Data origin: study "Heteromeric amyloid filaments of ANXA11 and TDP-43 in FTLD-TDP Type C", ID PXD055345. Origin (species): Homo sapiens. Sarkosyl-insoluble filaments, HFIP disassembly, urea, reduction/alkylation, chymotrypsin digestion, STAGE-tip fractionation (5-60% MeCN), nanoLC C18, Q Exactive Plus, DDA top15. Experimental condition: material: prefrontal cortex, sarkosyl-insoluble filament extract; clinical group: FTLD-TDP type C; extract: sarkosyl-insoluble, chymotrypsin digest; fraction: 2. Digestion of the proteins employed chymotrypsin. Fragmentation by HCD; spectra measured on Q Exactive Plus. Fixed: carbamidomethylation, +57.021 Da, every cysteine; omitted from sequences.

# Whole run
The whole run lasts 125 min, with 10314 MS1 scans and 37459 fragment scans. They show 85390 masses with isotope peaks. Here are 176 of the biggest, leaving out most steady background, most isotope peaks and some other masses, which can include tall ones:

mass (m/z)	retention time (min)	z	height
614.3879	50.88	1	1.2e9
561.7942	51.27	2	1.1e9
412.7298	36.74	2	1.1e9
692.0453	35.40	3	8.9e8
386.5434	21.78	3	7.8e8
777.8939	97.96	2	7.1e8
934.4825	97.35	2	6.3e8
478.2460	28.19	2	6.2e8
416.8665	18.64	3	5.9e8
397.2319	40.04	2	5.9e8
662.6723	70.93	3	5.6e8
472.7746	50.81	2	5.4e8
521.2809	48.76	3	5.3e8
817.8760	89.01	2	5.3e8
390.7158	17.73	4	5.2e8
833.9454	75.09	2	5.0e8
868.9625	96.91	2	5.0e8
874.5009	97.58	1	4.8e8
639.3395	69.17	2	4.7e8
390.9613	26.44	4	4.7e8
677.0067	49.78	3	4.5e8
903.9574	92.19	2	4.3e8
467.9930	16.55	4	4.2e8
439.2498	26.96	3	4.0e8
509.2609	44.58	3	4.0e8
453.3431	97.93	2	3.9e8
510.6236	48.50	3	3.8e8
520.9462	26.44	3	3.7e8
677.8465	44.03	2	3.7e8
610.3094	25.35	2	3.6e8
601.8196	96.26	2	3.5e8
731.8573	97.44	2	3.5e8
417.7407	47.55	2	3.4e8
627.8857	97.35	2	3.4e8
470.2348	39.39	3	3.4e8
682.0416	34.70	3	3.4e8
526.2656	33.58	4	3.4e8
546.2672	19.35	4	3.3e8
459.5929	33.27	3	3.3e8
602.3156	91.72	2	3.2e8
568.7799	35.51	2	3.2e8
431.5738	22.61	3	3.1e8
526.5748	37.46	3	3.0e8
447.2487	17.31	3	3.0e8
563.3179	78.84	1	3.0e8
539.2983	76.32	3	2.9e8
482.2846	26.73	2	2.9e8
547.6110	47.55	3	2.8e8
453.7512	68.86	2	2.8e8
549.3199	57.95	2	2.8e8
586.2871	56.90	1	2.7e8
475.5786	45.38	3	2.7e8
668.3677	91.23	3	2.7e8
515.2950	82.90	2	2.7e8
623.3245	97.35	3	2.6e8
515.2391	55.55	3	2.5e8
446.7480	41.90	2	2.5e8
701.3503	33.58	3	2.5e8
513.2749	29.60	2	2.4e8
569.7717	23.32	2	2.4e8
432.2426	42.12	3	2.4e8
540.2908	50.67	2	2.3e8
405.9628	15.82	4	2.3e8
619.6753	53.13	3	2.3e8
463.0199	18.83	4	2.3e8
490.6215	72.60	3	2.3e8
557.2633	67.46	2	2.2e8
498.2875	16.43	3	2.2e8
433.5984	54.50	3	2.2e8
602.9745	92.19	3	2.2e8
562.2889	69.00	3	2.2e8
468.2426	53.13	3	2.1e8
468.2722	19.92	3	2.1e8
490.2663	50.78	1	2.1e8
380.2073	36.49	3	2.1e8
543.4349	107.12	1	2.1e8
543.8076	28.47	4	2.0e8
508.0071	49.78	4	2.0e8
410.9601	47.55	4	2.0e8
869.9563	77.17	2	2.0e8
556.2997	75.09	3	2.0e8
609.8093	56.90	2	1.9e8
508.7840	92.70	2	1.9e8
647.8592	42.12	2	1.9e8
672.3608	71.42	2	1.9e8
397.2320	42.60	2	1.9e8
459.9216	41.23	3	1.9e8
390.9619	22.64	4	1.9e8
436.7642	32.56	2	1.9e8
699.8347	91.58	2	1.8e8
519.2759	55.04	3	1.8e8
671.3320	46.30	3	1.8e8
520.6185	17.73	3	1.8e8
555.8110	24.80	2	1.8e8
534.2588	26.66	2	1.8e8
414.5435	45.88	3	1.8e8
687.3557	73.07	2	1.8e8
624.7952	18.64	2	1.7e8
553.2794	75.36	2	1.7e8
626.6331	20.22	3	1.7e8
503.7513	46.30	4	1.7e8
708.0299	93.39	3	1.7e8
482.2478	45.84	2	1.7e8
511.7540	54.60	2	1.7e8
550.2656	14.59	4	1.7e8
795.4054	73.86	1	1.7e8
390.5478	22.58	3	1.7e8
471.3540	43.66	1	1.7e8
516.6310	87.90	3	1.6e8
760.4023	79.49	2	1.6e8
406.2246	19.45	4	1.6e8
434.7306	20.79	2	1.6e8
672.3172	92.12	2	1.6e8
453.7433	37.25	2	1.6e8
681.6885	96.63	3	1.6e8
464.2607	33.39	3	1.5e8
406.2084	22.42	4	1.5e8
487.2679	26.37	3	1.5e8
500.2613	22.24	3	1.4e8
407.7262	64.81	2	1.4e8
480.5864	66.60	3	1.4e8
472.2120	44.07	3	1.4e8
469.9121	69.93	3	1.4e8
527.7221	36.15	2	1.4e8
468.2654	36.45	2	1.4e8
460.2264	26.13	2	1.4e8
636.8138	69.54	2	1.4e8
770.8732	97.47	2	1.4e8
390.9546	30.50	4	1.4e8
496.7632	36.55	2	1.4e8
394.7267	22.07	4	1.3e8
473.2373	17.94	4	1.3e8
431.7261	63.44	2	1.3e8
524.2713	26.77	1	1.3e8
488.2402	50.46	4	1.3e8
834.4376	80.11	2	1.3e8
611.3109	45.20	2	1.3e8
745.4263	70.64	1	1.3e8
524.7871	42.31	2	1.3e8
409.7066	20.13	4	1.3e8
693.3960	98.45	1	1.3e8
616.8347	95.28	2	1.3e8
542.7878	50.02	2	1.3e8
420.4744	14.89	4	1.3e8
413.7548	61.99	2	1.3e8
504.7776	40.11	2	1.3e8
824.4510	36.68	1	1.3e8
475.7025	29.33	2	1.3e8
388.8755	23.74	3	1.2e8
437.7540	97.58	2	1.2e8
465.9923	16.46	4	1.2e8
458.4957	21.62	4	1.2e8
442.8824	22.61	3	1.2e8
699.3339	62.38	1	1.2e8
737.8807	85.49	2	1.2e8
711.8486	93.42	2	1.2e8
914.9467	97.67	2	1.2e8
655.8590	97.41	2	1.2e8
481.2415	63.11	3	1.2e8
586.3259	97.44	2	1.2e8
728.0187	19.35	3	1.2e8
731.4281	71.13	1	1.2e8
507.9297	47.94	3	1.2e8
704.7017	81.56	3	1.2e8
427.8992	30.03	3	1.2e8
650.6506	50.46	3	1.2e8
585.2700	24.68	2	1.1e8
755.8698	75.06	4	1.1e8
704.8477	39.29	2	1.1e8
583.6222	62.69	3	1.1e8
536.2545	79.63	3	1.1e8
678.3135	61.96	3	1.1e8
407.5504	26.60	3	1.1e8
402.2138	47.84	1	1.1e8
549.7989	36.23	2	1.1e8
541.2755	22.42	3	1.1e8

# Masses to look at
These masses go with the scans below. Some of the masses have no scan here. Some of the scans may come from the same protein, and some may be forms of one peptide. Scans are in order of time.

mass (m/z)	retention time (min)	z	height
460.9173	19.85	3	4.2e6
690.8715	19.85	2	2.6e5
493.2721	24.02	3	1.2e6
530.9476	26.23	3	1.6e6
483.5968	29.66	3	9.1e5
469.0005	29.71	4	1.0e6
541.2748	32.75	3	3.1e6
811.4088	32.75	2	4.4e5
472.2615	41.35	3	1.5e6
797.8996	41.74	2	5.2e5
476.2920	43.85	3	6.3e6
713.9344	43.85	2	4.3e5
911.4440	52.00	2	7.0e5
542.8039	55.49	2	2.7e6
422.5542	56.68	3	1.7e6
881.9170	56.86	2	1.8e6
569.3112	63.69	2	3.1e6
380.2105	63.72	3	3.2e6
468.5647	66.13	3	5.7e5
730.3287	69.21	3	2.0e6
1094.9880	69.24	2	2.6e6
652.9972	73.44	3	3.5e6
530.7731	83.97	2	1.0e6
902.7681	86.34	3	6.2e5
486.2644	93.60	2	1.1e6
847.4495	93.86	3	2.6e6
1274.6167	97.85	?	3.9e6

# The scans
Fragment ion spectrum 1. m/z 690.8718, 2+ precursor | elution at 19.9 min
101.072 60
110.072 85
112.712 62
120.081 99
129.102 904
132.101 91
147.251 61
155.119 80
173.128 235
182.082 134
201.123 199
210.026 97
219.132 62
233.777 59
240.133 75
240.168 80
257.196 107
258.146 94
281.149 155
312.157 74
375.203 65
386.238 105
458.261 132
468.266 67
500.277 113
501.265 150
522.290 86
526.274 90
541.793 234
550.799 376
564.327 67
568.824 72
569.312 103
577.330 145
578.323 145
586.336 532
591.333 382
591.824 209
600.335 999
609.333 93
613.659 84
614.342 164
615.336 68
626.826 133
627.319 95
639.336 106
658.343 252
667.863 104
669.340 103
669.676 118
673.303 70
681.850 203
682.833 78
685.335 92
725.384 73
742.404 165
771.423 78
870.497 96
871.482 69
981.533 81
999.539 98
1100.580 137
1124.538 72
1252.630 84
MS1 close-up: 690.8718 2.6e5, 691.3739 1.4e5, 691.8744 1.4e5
Putative peptide: KKEDIQKETVY, near certain
Source protein: X-ray repair cross-complementing protein 5 (XRCC5, P13010)
Assignments: 182.082: y1; 281.149: y2; 639.336: y5; 1124.538: y9; 1252.630: y10; 626.826: y10++; 257.196: b2; 386.238: b3; 501.265: b4; 614.342: b5; 742.404: b6; 870.497: b7; 999.539: b8; 500.277: b8++; 1100.580: b9; 550.799: b9++; 600.335: b10++; 240.168: b2-NH3; 725.384: b6-NH3; 981.533: b8-H2O; 541.793: b9-H2O++; 591.333: b10-H2O++; 591.824: b10-NH3++; 173.128: TV-CO internal; 201.123: TV internal; 240.133: KE-H2O internal; 258.146: KE internal; 458.261: KETV internal; 101.072: imm Q

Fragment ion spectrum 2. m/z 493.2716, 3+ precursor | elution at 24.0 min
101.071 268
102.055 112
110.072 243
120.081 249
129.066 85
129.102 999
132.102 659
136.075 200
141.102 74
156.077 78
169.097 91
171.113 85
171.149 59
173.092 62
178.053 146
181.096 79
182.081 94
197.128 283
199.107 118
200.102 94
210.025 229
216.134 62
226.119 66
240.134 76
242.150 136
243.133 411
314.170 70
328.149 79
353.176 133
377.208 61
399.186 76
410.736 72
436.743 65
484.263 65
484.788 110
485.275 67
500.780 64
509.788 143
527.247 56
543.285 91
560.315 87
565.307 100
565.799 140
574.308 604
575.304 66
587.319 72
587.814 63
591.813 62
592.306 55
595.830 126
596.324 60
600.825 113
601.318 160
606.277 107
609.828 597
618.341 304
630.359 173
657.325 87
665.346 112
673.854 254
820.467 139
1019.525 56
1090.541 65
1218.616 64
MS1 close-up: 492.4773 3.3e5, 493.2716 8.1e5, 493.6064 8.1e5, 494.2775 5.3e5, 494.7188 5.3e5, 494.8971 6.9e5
Putative peptide: KNSKKYAPTEAQL, near certain
Source protein: X-ray repair cross-complementing protein 5 (XRCC5, P13010)
Assignments: 132.102: y1; 618.341: y11++; 820.467: b7; 410.736: b7++; 509.788: b9++; 574.308: b10++; 609.828: b11++; 673.854: b12++; 242.150: y2-H2O; 243.133: y2-NH3; 314.170: y3-NH3; 543.285: y5-H2O; 226.119: b2-NH3; 500.780: b9-H2O++; 565.307: b10-H2O++; 565.799: b10-NH3++; 600.825: b11-H2O++; 601.318: b11-NH3++; 665.346: b12-NH3++; 141.102: AP-CO internal; 169.097: AP internal; 171.113: PT-CO internal; 181.096: PT-H2O internal; 199.107: PT internal; 200.102: AQ internal; 216.134: SK internal; 328.149: PTE internal; 399.186: APTE internal; 527.247: PTEAQ internal; 101.071: imm Q; 102.055: imm E; 136.075: imm Y

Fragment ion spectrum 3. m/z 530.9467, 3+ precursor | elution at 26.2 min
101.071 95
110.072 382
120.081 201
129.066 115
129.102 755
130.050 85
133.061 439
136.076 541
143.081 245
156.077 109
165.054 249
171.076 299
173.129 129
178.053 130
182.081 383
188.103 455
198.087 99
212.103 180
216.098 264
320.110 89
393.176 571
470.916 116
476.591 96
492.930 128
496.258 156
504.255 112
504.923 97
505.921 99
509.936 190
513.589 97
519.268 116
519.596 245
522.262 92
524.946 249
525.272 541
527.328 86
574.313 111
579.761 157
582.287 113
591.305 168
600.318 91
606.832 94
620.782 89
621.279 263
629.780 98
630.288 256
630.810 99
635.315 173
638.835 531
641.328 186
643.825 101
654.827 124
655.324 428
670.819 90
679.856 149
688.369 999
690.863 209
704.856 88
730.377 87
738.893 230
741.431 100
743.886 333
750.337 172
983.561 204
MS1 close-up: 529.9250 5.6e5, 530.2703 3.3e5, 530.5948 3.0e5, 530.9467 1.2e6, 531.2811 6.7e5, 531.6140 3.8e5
Putative peptide: NTVERLKDNKPNY, near certain
Source protein: Pescadillo homolog (PES1, O00541)
Assignments: 182.081: y1; 393.176: y3; 635.315: y5; 750.337: y6; 496.258: y8++; 574.313: y9++; 638.835: y10++; 688.369: y11++; 738.893: y12++; 492.930: y12+++; 216.098: b2; 679.856: y11-NH3++; 730.377: y12-NH3++; 198.087: b2-H2O; 188.103: a2; 524.946: parent-H2O+++; 525.272: parent-NH3+++; 212.103: PN internal; 527.328: ERLK internal; 136.076: imm Y

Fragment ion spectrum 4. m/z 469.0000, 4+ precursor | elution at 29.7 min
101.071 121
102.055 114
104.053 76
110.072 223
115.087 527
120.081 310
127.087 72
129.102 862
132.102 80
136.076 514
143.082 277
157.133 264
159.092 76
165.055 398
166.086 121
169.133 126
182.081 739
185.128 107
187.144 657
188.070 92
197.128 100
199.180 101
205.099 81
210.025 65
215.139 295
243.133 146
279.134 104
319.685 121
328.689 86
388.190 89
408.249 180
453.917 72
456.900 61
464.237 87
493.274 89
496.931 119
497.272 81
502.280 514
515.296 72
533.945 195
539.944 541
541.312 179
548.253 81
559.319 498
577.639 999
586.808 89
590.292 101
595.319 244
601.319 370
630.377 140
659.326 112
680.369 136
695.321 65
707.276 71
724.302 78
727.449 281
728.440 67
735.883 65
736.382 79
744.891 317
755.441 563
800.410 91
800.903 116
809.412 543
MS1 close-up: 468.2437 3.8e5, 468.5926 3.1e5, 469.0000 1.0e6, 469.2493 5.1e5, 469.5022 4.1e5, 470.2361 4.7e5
Putative peptide: AALEEQRMEGKKPRVM, near certain
Source protein: Pescadillo homolog (PES1, O00541)
Assignments: 502.280: y4; 630.377: y5; 408.249: y7++; 680.369: y11++; 453.917: y11+++; 744.891: y12++; 496.931: y12+++; 809.412: y13++; 539.944: y13+++; 577.639: y14+++; 601.319: y15+++; 143.082: b2; 243.133: y4-NH3++; 735.883: y12-H2O++; 736.382: y12-NH3++; 800.410: y13-H2O++; 800.903: y13-NH3++; 115.087: a2; 101.071: imm Q; 102.055: imm E; 104.053: imm M

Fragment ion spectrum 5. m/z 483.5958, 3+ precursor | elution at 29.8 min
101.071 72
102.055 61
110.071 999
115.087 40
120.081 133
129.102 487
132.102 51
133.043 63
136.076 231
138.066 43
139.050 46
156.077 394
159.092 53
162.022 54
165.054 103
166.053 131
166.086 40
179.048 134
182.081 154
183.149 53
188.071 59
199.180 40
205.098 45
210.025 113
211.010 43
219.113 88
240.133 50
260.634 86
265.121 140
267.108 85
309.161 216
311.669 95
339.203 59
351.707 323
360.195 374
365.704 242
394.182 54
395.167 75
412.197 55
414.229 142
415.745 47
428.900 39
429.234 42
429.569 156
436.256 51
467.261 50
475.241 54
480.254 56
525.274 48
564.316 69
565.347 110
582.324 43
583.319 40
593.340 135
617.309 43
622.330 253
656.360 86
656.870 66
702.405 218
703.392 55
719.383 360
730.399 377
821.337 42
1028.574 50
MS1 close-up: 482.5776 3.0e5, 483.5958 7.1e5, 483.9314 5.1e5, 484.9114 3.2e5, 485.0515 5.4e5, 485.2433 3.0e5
Putative peptide: HPREPLPPIQQH, near certain
Source protein: X-ray repair cross-complementing protein 5 (XRCC5, P13010)
Assignments: 156.077: y1; 412.197: y3; 525.274: y4; 622.330: y5; 311.669: y5++; 719.383: y6; 360.195: y6++; 656.360: y11++; 260.634: b4++; 617.309: b5; 309.161: b5++; 730.399: b6; 365.704: b6++; 414.229: b7++; 138.066: y1-H2O; 267.108: y2-NH3; 394.182: y3-H2O; 395.167: y3-NH3; 702.405: a6; 339.203: PIQ internal; 436.256: PPIQ internal; 467.261: PIQQ internal; 480.254: PREP internal; 564.316: PPIQQ internal; 593.340: PREPL internal; 101.071: imm Q; 102.055: imm E; 110.071: imm H

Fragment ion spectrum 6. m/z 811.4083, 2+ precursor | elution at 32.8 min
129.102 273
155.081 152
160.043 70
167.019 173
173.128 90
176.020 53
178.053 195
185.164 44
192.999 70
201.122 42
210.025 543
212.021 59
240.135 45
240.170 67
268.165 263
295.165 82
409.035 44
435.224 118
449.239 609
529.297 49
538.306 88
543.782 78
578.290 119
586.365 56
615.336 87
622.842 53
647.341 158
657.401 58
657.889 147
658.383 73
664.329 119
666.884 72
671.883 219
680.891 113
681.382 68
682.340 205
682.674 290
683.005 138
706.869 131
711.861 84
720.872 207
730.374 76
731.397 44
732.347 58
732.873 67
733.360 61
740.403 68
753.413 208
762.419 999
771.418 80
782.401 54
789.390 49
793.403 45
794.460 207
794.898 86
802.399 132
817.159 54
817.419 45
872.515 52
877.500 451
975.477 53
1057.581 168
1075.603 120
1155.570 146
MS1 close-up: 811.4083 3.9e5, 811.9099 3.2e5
Putative peptide: SITKRAHT(+79.97)PTPGIY, near certain
Source protein: Transformer-2 protein homolog alpha (TRA2A, Q13595)
Assignments: 295.165: y2; 449.239: y4; 647.341: y6; 201.122: b2; 586.365: b5; 657.401: b6; 794.460: b7; 975.477: b8; 664.329: b12++; 720.872: b13++; 730.374: y7-H3PO4; 877.500: b8-H3PO4; 1075.603: b10-H3PO4; 1155.570: b10-H2O; 538.306: b10-H3PO4++; 578.290: b10-H2O++; 615.336: b12-H3PO4++; 671.883: b13-H3PO4++; 711.861: b13-H2O++; 173.128: a2; 762.419: parent-H3PO4++; 802.399: parent-H2O++; 155.081: PG internal; 268.165: PGI internal

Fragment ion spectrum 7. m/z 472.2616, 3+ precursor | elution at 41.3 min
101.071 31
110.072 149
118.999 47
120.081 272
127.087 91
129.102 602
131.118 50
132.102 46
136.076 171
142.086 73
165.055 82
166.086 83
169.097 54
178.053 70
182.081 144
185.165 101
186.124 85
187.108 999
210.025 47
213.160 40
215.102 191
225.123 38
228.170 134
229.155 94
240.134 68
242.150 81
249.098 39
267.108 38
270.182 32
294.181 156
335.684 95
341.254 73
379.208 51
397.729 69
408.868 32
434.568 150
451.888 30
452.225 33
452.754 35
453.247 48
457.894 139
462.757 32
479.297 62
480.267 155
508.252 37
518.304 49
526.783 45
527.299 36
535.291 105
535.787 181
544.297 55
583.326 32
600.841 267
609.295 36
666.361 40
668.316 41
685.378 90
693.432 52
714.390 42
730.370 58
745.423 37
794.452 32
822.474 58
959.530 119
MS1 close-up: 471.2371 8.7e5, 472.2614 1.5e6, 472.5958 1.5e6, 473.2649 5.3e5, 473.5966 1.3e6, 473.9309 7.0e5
Putative peptide: DVIQHETIGKKF, near certain
Source protein: X-ray repair cross-complementing protein 5 (XRCC5, P13010)
Assignments: 166.086: y1; 294.181: y2; 479.297: y4; 693.432: y6; 822.474: y7; 959.530: y8; 480.267: y8++; 544.297: y9++; 600.841: y10++; 215.102: b2; 535.291: y9-H2O++; 535.787: y9-NH3++; 187.108: a2; 185.165: VI-CO internal; 186.124: GK internal; 213.160: VI internal; 242.150: IQ internal; 249.098: HE-H2O internal; 267.108: HE internal; 379.208: IQH internal; 508.252: IQHE internal; 101.071: imm Q; 110.072: imm H; 120.081: imm F

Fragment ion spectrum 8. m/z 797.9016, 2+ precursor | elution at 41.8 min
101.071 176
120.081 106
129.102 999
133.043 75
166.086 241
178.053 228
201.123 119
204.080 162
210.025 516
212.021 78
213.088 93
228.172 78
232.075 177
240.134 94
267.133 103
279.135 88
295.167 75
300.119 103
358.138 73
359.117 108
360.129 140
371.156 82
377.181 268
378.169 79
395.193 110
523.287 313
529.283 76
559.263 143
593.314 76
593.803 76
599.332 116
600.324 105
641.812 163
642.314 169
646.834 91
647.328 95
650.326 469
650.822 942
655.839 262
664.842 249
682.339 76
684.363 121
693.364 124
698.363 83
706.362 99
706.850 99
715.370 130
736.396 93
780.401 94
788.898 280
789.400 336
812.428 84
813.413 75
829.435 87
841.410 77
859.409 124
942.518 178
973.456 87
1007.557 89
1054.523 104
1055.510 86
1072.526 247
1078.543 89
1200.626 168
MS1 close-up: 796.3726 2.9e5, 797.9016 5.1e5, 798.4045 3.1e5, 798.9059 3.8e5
Putative peptide: ETSAKDNINVKQTF, very likely
Source protein: Ras-related protein Rab-3C (RAB3C, Q96E17)
Assignments: 166.086: y1; 267.133: y2; 395.193: y3; 523.287: y4; 736.396: y6; 1078.543: y9; 859.409: b8; 973.456: b9; 1072.526: b10; 1200.626: b11; 664.842: b12++; 715.370: b13++; 377.181: y3-H2O; 378.169: y3-NH3; 213.088: b2-H2O; 300.119: b3-H2O; 371.156: b4-H2O; 841.410: b8-H2O; 1054.523: b10-H2O; 655.839: b12-H2O++; 706.362: b13-H2O++; 706.850: b13-NH3++; 788.898: parent-H2O++; 789.400: parent-NH3++; 101.071: imm Q; 120.081: imm F

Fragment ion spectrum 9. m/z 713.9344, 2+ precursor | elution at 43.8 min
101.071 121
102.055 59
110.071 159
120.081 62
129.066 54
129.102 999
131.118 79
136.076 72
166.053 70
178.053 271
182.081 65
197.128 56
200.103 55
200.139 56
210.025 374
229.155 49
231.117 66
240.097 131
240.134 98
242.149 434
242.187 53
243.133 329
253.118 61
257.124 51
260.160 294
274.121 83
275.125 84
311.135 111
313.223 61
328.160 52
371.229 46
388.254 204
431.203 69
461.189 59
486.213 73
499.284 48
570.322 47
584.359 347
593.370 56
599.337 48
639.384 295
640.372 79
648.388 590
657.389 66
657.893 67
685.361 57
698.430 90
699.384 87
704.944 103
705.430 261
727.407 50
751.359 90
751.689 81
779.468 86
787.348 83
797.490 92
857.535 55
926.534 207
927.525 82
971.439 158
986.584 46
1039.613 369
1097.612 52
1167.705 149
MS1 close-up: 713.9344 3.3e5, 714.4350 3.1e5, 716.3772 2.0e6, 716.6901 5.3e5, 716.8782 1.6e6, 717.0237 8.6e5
Putative peptide: KALQEKVEIKQL, near certain
Source protein: X-ray repair cross-complementing protein 5 (XRCC5, P13010)
Assignments: 260.160: y2; 388.254: y3; 857.535: y7; 986.584: y8; 200.139: b2; 313.223: b3; 570.322: b5; 698.430: b6; 797.490: b7; 926.534: b8; 1039.613: b9; 1167.705: b10; 584.359: b10++; 648.388: b11++; 242.149: y2-H2O; 243.133: y2-NH3; 371.229: y3-NH3; 1097.612: y9-NH3; 779.468: b7-H2O; 639.384: b11-H2O++; 705.430: parent-NH3++; 242.187: IK internal; 499.284: LQEK internal; 101.071: imm Q; 102.055: imm E

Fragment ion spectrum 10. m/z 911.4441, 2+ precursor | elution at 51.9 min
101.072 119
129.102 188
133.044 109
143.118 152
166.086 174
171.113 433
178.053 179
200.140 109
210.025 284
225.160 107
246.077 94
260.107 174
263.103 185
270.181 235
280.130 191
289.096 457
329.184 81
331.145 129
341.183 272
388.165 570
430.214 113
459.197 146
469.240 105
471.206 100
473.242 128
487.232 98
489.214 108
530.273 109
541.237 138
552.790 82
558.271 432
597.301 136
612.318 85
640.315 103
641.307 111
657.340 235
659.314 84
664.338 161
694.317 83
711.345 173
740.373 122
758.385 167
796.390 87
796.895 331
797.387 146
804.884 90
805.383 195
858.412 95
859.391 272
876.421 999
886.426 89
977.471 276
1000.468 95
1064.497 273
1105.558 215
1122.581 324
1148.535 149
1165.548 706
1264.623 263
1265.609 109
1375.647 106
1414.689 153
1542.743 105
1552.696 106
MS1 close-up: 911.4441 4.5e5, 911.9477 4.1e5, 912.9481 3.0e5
Putative peptide: VAVCQVTSTPDKQQNF, near certain
Source protein: Deaminated glutathione amidase (NIT1, Q86X76)
Assignments: 166.086: y1; 280.130: y2; 664.338: y5; 876.421: y7; 977.471: y8; 1064.497: y9; 1165.548: y10; 1264.623: y11; 1552.696: y13; 171.113: b2; 270.181: b3; 430.214: b4; 558.271: b5; 657.340: b6; 758.385: b7; 1414.689: b13; 1542.743: b14; 263.103: y2-NH3; 858.412: y7-H2O; 859.391: y7-NH3; 1148.535: y10-NH3; 1375.647: y12-NH3; 541.237: b5-NH3; 640.315: b6-NH3; 740.373: b7-H2O; 143.118: a2; 530.273: a5; 260.107: VC internal; 289.096: CQ internal; 329.184: QVT internal; 331.145: AVC internal; 341.183: PDK internal; 388.165: VCQ internal; 469.240: PDKQ internal; 487.232: VCQV internal; 489.214: CQVT internal; 597.301: PDKQQ internal; 711.345: PDKQQN internal; 101.072: imm Q; 133.044: imm C(cam)

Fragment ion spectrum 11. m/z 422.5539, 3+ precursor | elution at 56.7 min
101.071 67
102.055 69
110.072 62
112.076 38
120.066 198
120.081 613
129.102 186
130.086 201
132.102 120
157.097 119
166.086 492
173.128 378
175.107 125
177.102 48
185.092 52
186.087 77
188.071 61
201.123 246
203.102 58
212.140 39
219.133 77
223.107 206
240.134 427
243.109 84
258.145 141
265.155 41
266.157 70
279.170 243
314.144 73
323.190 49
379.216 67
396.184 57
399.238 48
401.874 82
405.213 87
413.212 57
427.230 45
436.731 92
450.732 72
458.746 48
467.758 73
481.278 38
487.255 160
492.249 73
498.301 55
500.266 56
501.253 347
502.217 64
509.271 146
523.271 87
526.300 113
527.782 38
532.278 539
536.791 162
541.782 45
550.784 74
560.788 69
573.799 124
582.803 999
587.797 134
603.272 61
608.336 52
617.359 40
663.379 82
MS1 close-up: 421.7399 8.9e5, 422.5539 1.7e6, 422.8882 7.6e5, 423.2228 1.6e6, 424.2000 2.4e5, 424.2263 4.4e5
Putative peptide: TTERDLREVF, near certain
Source protein: Transformer-2 protein homolog alpha (TRA2A, Q13595) (or a close relative)
Assignments: 166.086: y1; 265.155: y2; 663.379: y5; 467.758: y7++; 532.278: y8++; 582.803: y9++; 203.102: b2; 603.272: b5; 436.731: b7++; 501.253: b8++; 550.784: b9++; 323.190: y5-H2O++; 523.271: y8-H2O++; 573.799: y9-H2O++; 185.092: b2-H2O; 492.249: b8-H2O++; 541.782: b9-H2O++; 175.107: a2; 498.301: LREV internal; 102.055: imm E; 120.081: imm F

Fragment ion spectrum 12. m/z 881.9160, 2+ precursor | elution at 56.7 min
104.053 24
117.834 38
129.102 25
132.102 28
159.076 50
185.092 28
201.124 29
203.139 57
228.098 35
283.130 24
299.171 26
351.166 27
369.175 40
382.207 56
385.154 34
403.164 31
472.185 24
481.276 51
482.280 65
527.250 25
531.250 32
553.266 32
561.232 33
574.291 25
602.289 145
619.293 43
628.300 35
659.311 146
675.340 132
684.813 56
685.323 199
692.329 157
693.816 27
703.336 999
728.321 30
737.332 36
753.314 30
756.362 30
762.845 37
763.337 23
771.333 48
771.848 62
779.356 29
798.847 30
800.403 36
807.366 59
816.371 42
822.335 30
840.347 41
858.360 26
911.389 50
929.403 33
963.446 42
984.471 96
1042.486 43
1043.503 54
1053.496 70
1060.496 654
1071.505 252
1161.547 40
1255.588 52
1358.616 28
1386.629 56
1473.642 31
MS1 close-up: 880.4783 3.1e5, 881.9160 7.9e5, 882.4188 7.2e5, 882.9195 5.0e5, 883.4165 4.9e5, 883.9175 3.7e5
Putative peptide: SRDATATPPSSPSMSSAL, near certain
Source protein: Phosphofurin acidic cluster sorting protein 1 (PACS1, Q6VY07)
Assignments: 132.102: y1; 203.139: y2; 692.329: y7; 779.356: y8; 963.446: y10; 1060.496: y11; 1161.547: y12; 531.250: b5; 602.289: b6; 703.336: b7; 984.471: b10; 1071.505: b11; 1255.588: b13; 628.300: b13++; 1386.629: b14; 693.816: b14++; 1473.642: b15; 737.332: b15++; 816.371: b17++; 1042.486: y11-H2O; 685.323: b7-H2O; 1053.496: b11-H2O; 527.250: b11-H2O++; 619.293: b13-H2O++; 684.813: b14-H2O++; 728.321: b15-H2O++; 771.848: b16-H2O++; 807.366: b17-H2O++; 574.291: a6; 675.340: a7; 1043.503: a11; 159.076: SA internal; 185.092: PS internal; 369.175: PPSS internal; 403.164: SPSM internal; 561.232: PSMSSA internal; 104.053: imm M

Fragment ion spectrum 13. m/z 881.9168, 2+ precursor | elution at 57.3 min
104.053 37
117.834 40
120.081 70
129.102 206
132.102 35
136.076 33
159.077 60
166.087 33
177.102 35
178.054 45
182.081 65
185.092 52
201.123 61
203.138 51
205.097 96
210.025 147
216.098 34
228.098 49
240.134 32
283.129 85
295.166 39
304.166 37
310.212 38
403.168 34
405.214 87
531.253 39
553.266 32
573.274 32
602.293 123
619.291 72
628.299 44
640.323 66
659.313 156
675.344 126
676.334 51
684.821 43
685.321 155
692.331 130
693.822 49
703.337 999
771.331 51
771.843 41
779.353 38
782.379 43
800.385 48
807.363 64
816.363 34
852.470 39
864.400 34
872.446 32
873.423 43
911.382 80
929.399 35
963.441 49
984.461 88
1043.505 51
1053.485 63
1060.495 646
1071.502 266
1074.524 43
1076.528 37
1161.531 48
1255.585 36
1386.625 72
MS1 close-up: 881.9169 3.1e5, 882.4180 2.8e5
The same precursor as scan 12. The peaks in common include that scan's b17++, y1, y2, y7, y8, y10, y11 and y12.
Putative peptide: SRDATATPPSSPSMSSAL, near certain
Source protein: Phosphofurin acidic cluster sorting protein 1 (PACS1, Q6VY07)
Assignments: 132.102: y1; 203.138: y2; 692.331: y7; 779.353: y8; 963.441: y10; 1060.495: y11; 1161.531: y12; 531.253: b5; 602.293: b6; 703.337: b7; 800.385: b8; 984.461: b10; 1071.502: b11; 1255.585: b13; 628.299: b13++; 1386.625: b14; 693.822: b14++; 816.363: b17++; 685.321: b7-H2O; 782.379: b8-H2O; 1053.485: b11-H2O; 619.291: b13-H2O++; 684.821: b14-H2O++; 771.843: b16-H2O++; 807.363: b17-H2O++; 675.344: a7; 1043.505: a11; 159.077: SA internal; 185.092: PS internal; 104.053: imm M

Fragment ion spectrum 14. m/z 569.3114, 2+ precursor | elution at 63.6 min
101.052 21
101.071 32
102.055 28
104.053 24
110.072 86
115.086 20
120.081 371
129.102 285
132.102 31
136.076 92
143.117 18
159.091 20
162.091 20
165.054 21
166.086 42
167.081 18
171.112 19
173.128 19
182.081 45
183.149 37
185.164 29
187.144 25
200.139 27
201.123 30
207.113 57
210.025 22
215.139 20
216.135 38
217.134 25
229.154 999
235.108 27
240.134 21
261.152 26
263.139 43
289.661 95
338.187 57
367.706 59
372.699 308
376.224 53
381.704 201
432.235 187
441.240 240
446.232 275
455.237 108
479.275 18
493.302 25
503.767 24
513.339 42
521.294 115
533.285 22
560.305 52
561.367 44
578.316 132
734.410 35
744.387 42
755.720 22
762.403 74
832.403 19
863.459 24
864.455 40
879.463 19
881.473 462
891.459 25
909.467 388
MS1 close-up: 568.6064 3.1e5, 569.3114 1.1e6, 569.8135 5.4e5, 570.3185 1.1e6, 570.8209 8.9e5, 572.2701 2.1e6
Putative peptide: RLGGHGPSFPL, near certain
Source protein: X-ray repair cross-complementing protein 5 (XRCC5, P13010)
Assignments: 132.102: y1; 229.154: y2; 376.224: y3; 560.305: y5; 521.294: b5; 261.152: b5++; 578.316: b6; 289.661: b6++; 338.187: b7++; 762.403: b8; 381.704: b8++; 909.467: b9; 455.237: b9++; 503.767: b10++; 744.387: b8-H2O; 372.699: b8-H2O++; 891.459: b9-H2O; 446.232: b9-H2O++; 493.302: a5; 734.410: a8; 881.473: a9; 143.117: LG-CO internal; 171.112: LG internal; 207.113: SF-CO internal; 235.108: SF internal; 110.072: imm H; 120.081: imm F

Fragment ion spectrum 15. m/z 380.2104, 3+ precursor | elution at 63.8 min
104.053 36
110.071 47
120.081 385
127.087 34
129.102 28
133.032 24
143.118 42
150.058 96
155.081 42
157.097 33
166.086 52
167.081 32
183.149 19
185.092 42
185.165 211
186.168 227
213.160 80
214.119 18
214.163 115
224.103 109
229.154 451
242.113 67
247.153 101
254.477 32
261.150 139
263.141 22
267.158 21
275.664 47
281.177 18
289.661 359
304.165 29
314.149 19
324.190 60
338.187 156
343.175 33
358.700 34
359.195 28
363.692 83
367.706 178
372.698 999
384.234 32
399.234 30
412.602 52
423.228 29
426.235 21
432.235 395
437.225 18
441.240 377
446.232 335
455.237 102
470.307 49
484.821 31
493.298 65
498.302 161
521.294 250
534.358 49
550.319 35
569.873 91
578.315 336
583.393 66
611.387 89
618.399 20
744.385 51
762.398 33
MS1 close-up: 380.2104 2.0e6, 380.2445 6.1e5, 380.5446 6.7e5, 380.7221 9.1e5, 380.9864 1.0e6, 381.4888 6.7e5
Putative peptide: RLGGHGPSFPL as its M+1 isotope, near certain
Source protein: X-ray repair cross-complementing protein 5 (XRCC5, P13010)
Assignments: 229.154: y2; 384.234: b4; 521.294: b5; 261.150: b5++; 578.315: b6; 289.661: b6++; 338.187: b7++; 762.398: b8; 455.237: b9++; 127.087: b2-NH3++; 744.385: b8-H2O; 372.698: b8-H2O++; 446.232: b9-H2O++; 493.298: a5; 550.319: a6; 155.081: GP internal; 157.097: PS-CO internal; 167.081: PS-H2O internal; 185.092: PS internal; 224.103: GPS-H2O internal; 242.113: GPS internal; 110.071: imm H; 120.081: imm F

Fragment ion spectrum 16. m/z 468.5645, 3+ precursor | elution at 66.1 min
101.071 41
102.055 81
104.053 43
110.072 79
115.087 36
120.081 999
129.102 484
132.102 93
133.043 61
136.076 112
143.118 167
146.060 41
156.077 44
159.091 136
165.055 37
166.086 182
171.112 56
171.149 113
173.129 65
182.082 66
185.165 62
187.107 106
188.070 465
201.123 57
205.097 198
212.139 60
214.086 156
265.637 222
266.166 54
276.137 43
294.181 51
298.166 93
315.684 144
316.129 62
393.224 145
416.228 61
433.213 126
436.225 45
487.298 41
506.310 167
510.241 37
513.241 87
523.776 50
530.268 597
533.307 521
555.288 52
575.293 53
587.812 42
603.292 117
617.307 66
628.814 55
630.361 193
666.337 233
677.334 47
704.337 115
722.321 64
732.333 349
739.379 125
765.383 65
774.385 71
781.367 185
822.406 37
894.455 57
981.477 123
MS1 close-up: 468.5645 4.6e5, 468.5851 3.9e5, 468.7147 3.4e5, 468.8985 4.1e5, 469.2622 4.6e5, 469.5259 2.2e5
Putative peptide: FM(+15.99)KSIDCIRAF, near certain
Source protein: X-ray repair cross-complementing protein 5 (XRCC5, P13010)
Assignments: 166.086: y1; 393.224: y3; 506.310: y4; 666.337: y5; 781.367: y6; 894.455: y7; 981.477: y8; 555.288: y9++; 628.814: y10++; 510.241: b4; 104.053: imm M; 120.081: imm F; 133.043: imm C(cam)

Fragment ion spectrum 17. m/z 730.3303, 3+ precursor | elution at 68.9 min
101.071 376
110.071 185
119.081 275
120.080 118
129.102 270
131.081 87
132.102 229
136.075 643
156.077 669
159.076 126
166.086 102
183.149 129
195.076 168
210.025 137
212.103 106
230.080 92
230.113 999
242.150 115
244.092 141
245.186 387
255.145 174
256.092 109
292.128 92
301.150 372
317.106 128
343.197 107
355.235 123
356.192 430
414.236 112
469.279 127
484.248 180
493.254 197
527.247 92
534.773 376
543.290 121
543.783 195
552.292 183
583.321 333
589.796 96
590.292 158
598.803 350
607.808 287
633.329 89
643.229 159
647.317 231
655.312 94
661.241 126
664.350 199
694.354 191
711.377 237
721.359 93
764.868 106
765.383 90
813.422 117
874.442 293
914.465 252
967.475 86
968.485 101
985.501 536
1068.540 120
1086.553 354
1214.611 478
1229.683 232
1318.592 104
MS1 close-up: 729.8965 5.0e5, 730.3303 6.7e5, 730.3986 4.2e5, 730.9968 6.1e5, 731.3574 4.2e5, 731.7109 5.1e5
Putative peptide: GTDGTDNPLSGGDQYQNITVH, near certain
Source protein: X-ray repair cross-complementing protein 5 (XRCC5, P13010)
Assignments: 156.077: y1; 255.145: y2; 356.192: y3; 469.279: y4; 583.321: y5; 711.377: y6; 874.442: y7; 1318.592: y12; 764.868: y14++; 159.076: b2; 661.241: b7; 694.354: y6-NH3; 256.092: b3-H2O; 643.229: b7-H2O; 131.081: a2; 317.106: SGGD internal; 527.247: PLSGGD internal; 101.071: imm Q; 110.071: imm H; 136.075: imm Y

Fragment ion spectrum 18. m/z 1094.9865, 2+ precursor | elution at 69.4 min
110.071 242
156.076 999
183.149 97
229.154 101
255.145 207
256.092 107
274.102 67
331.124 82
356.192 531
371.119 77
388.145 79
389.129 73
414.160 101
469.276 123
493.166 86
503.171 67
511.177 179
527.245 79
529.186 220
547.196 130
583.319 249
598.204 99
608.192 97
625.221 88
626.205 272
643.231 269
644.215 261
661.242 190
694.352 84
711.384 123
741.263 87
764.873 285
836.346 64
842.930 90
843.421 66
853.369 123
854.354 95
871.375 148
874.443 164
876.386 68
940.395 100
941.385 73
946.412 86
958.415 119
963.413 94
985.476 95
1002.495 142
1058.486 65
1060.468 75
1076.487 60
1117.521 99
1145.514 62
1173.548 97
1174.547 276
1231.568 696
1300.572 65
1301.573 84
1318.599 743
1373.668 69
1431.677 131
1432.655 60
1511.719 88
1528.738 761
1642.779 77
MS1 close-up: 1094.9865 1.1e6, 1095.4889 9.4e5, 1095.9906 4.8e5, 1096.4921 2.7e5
Same neutral mass as scan 17, in a different charge state. Recurring here: that scan's y2, y3, y4, y5, y6, y7, y12 and y14++.
Putative peptide: GTDGTDNPLSGGDQYQNITVH, near certain
Source protein: X-ray repair cross-complementing protein 5 (XRCC5, P13010)
Assignments: 156.076: y1; 255.145: y2; 356.192: y3; 469.276: y4; 583.319: y5; 711.384: y6; 874.443: y7; 1002.495: y8; 1117.521: y9; 1174.547: y10; 1231.568: y11; 1318.599: y12; 1431.677: y13; 1528.738: y14; 764.873: y14++; 1642.779: y15; 274.102: b3; 331.124: b4; 547.196: b6; 661.242: b7; 871.375: b9; 958.415: b10; 694.352: y6-NH3; 985.476: y8-NH3; 1301.573: y12-NH3; 1511.719: y14-NH3; 256.092: b3-H2O; 414.160: b5-H2O; 529.186: b6-H2O; 643.231: b7-H2O; 644.215: b7-NH3; 741.263: b8-NH3; 853.369: b9-H2O; 854.354: b9-NH3; 940.395: b10-H2O; 941.385: b10-NH3; 388.145: GTDN internal; 389.129: DGTD internal; 527.245: PLSGGD internal; 110.071: imm H

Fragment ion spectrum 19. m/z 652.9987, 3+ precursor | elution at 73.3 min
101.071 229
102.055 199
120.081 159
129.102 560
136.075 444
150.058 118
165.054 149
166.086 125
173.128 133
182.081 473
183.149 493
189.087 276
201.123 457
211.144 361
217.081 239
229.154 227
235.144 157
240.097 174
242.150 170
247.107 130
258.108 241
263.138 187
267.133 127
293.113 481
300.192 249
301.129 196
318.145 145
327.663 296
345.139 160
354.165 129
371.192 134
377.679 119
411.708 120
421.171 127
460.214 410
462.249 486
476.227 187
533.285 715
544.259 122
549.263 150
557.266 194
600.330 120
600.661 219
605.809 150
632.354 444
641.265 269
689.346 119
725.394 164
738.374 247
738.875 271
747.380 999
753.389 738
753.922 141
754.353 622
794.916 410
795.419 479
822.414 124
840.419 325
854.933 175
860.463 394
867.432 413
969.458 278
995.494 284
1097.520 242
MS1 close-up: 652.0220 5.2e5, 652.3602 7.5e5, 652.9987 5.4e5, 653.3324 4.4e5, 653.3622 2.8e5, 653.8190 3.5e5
Putative peptide: SRSEPPVSEQLDVAGRVM, near certain
Source protein: Phosphofurin acidic cluster sorting protein 1 (PACS1, Q6VY07)
Assignments: 150.058: y1; 462.249: y4; 533.285: y5; 632.354: y6; 747.380: y7; 860.463: y8; 460.214: b4; 557.266: b5; 327.663: b6++; 753.389: b7; 840.419: b8; 969.458: b9; 1097.520: b10; 549.263: b10++; 605.809: b11++; 854.933: b16++; 822.414: b8-H2O; 411.708: b8-H2O++; 476.227: b9-H2O++; 725.394: a7; 345.139: SEQ internal; 371.192: EQL internal; 101.071: imm Q; 102.055: imm E

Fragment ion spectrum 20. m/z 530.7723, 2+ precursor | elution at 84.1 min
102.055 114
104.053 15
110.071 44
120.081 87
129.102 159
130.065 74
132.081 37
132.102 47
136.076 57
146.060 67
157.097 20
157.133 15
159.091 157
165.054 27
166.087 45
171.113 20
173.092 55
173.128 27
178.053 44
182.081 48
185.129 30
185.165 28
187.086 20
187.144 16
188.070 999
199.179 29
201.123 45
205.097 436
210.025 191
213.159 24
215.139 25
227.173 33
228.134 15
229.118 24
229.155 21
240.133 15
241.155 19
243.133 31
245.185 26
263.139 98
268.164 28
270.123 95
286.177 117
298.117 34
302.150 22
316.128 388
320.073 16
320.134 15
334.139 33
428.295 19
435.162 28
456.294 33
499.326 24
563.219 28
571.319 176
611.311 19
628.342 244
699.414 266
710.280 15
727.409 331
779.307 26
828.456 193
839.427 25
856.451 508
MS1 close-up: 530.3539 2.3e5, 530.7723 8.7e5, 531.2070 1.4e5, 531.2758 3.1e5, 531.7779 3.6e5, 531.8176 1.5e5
Putative peptide: RVSIDGVEW, very likely
Source protein: Phosphofurin acidic cluster sorting protein 1 (PACS1, Q6VY07)
Assignments: 205.097: y1; 334.139: y2; 456.294: b4; 571.319: b5; 628.342: b6; 727.409: b7; 856.451: b8; 187.086: y1-H2O; 316.128: y2-H2O; 611.311: b6-NH3; 839.427: b8-NH3; 428.295: a4; 699.414: a7; 828.456: a8; 102.055: imm E; 159.091: imm W

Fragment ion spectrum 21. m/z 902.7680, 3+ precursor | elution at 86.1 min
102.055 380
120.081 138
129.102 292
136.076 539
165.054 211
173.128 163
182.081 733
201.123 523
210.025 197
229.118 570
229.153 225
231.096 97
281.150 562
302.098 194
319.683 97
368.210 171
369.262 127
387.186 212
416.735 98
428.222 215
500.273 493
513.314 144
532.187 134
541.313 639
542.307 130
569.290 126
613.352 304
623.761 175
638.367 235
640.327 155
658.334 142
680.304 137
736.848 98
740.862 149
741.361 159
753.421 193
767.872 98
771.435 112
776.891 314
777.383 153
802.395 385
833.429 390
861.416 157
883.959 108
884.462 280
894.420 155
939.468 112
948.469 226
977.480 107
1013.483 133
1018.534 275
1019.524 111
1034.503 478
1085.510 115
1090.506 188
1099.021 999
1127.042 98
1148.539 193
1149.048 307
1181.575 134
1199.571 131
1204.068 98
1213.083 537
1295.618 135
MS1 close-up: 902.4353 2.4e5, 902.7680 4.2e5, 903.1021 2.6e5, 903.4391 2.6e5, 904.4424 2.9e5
Putative peptide: GDVRLPPPADYNKEITEGDEVEVY as its M+1 isotope, near certain
Source protein: RNA-binding protein FXR2 (FXR2, P51116)
Assignments: 182.081: y1; 281.150: y2; 428.222: b4; 541.313: b5; 638.367: b6; 319.683: b6++; 368.210: b7++; 416.735: b8++; 1018.534: b10; 1181.575: b11; 1295.618: b12; 776.891: b14++; 833.429: b15++; 883.959: b16++; 948.469: b17++; 1034.503: b19++; 1099.021: b20++; 1148.539: b21++; 1213.083: b22++; 767.872: b14-H2O++; 939.468: b17-H2O++; 1090.506: b20-NH3++; 1204.068: b22-H2O++; 513.314: a5; 201.123: EV-CO internal; 229.118: EV internal; 231.096: TE internal; 302.098: EGD internal; 369.262: VRL internal; 102.055: imm E; 136.076: imm Y; 884.462: b16++ isotope; 1149.048: b21++ isotope

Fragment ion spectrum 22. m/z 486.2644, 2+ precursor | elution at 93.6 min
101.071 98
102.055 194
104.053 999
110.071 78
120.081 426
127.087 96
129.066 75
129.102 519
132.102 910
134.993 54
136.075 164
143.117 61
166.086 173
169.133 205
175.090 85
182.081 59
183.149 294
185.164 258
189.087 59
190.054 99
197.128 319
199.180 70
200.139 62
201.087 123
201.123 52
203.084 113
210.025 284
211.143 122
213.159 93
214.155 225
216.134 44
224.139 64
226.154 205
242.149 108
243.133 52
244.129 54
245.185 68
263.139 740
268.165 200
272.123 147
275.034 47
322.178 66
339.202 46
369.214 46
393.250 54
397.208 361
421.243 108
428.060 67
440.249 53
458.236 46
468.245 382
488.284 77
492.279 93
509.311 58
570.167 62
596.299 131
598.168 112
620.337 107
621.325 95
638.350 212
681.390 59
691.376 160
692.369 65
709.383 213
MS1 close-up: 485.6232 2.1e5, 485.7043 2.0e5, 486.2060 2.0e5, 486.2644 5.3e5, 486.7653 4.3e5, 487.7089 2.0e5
Putative peptide: QLPVAEAML, near certain
Source protein: Phosphofurin acidic cluster sorting protein 1 (PACS1, Q6VY07)
Assignments: 132.102: y1; 263.139: y2; 242.149: b2; 339.202: b3; 509.311: b5; 638.350: b6; 709.383: b7; 224.139: b2-H2O; 322.178: b3-NH3; 421.243: b4-NH3; 492.279: b5-NH3; 620.337: b6-H2O; 621.325: b6-NH3; 691.376: b7-H2O; 101.071: a1; 214.155: a2; 681.390: a7; 169.133: PV-CO internal; 175.090: AM-CO internal; 183.149: LP-CO internal; 197.128: PV internal; 201.087: AE internal; 203.084: AM internal; 211.143: LP internal; 268.165: PVA internal; 272.123: AEA internal; 397.208: PVAE internal; 468.245: PVAEA internal; 102.055: imm E; 104.053: imm M

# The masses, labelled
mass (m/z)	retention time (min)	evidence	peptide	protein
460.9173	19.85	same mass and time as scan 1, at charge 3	KKEDIQKETVY	XRCC5
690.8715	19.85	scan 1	KKEDIQKETVY	XRCC5
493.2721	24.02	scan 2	KNSKKYAPTEAQL	XRCC5
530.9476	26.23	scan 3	NTVERLKDNKPNY	PES1
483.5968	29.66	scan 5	HPREPLPPIQQH	XRCC5
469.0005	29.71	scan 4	AALEEQRMEGKKPRVM	PES1
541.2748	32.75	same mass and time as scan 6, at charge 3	SITKRAHT(+79.97)PTPGIY	TRA2A
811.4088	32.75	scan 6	SITKRAHT(+79.97)PTPGIY	TRA2A
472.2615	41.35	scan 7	DVIQHETIGKKF	XRCC5
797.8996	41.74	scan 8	ETSAKDNINVKQTF	RAB3C
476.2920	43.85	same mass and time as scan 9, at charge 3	KALQEKVEIKQL	XRCC5
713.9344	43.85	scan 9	KALQEKVEIKQL	XRCC5
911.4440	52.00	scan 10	VAVCQVTSTPDKQQNF	NIT1
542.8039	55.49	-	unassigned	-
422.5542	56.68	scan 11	TTERDLREVF	TRA2A (or a close relative)
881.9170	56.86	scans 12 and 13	SRDATATPPSSPSMSSAL	PACS1
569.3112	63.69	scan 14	RLGGHGPSFPL	XRCC5
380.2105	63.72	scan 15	RLGGHGPSFPL as its M+1 isotope	XRCC5
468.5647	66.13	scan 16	FM(+15.99)KSIDCIRAF	XRCC5
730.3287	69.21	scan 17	GTDGTDNPLSGGDQYQNITVH	XRCC5
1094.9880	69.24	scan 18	GTDGTDNPLSGGDQYQNITVH	XRCC5
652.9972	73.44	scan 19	SRSEPPVSEQLDVAGRVM	PACS1
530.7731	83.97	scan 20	RVSIDGVEW	PACS1
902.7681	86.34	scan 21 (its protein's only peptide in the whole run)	GDVRLPPPADYNKEITEGDEVEVY as its M+1 isotope	FXR2 (rests on one peptide)
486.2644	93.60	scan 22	QLPVAEAML	PACS1
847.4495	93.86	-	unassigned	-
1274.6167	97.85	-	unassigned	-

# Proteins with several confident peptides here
- Scans 1, 2, 5, 7, 9, 14, 15, 16, 17 and 18: 8 peptides of X-ray repair cross-complementing protein 5 (XRCC5, P13010). These scans cover residues 60-80, 116-127, 184-194, 285-295, 439-451, 500-511, 632-642 and 660-671 of its 732 residues.
- Scans 3 and 4: 2 peptides of Pescadillo homolog (PES1, O00541). These scans cover residues 102-114 and 497-512 of its 588 residues.
- Scans 6 and 11: 2 peptides of Transformer-2 protein homolog alpha (TRA2A, Q13595). These scans cover residues 130-139 and 195-208 of its 282 residues. 1 of the peptides could also come from a close relative.
- Scans 12, 13, 19, 20 and 22: 4 peptides of Phosphofurin acidic cluster sorting protein 1 (PACS1, Q6VY07). These scans cover residues 694-711, 722-730, 789-806 and 925-933 of its 963 residues.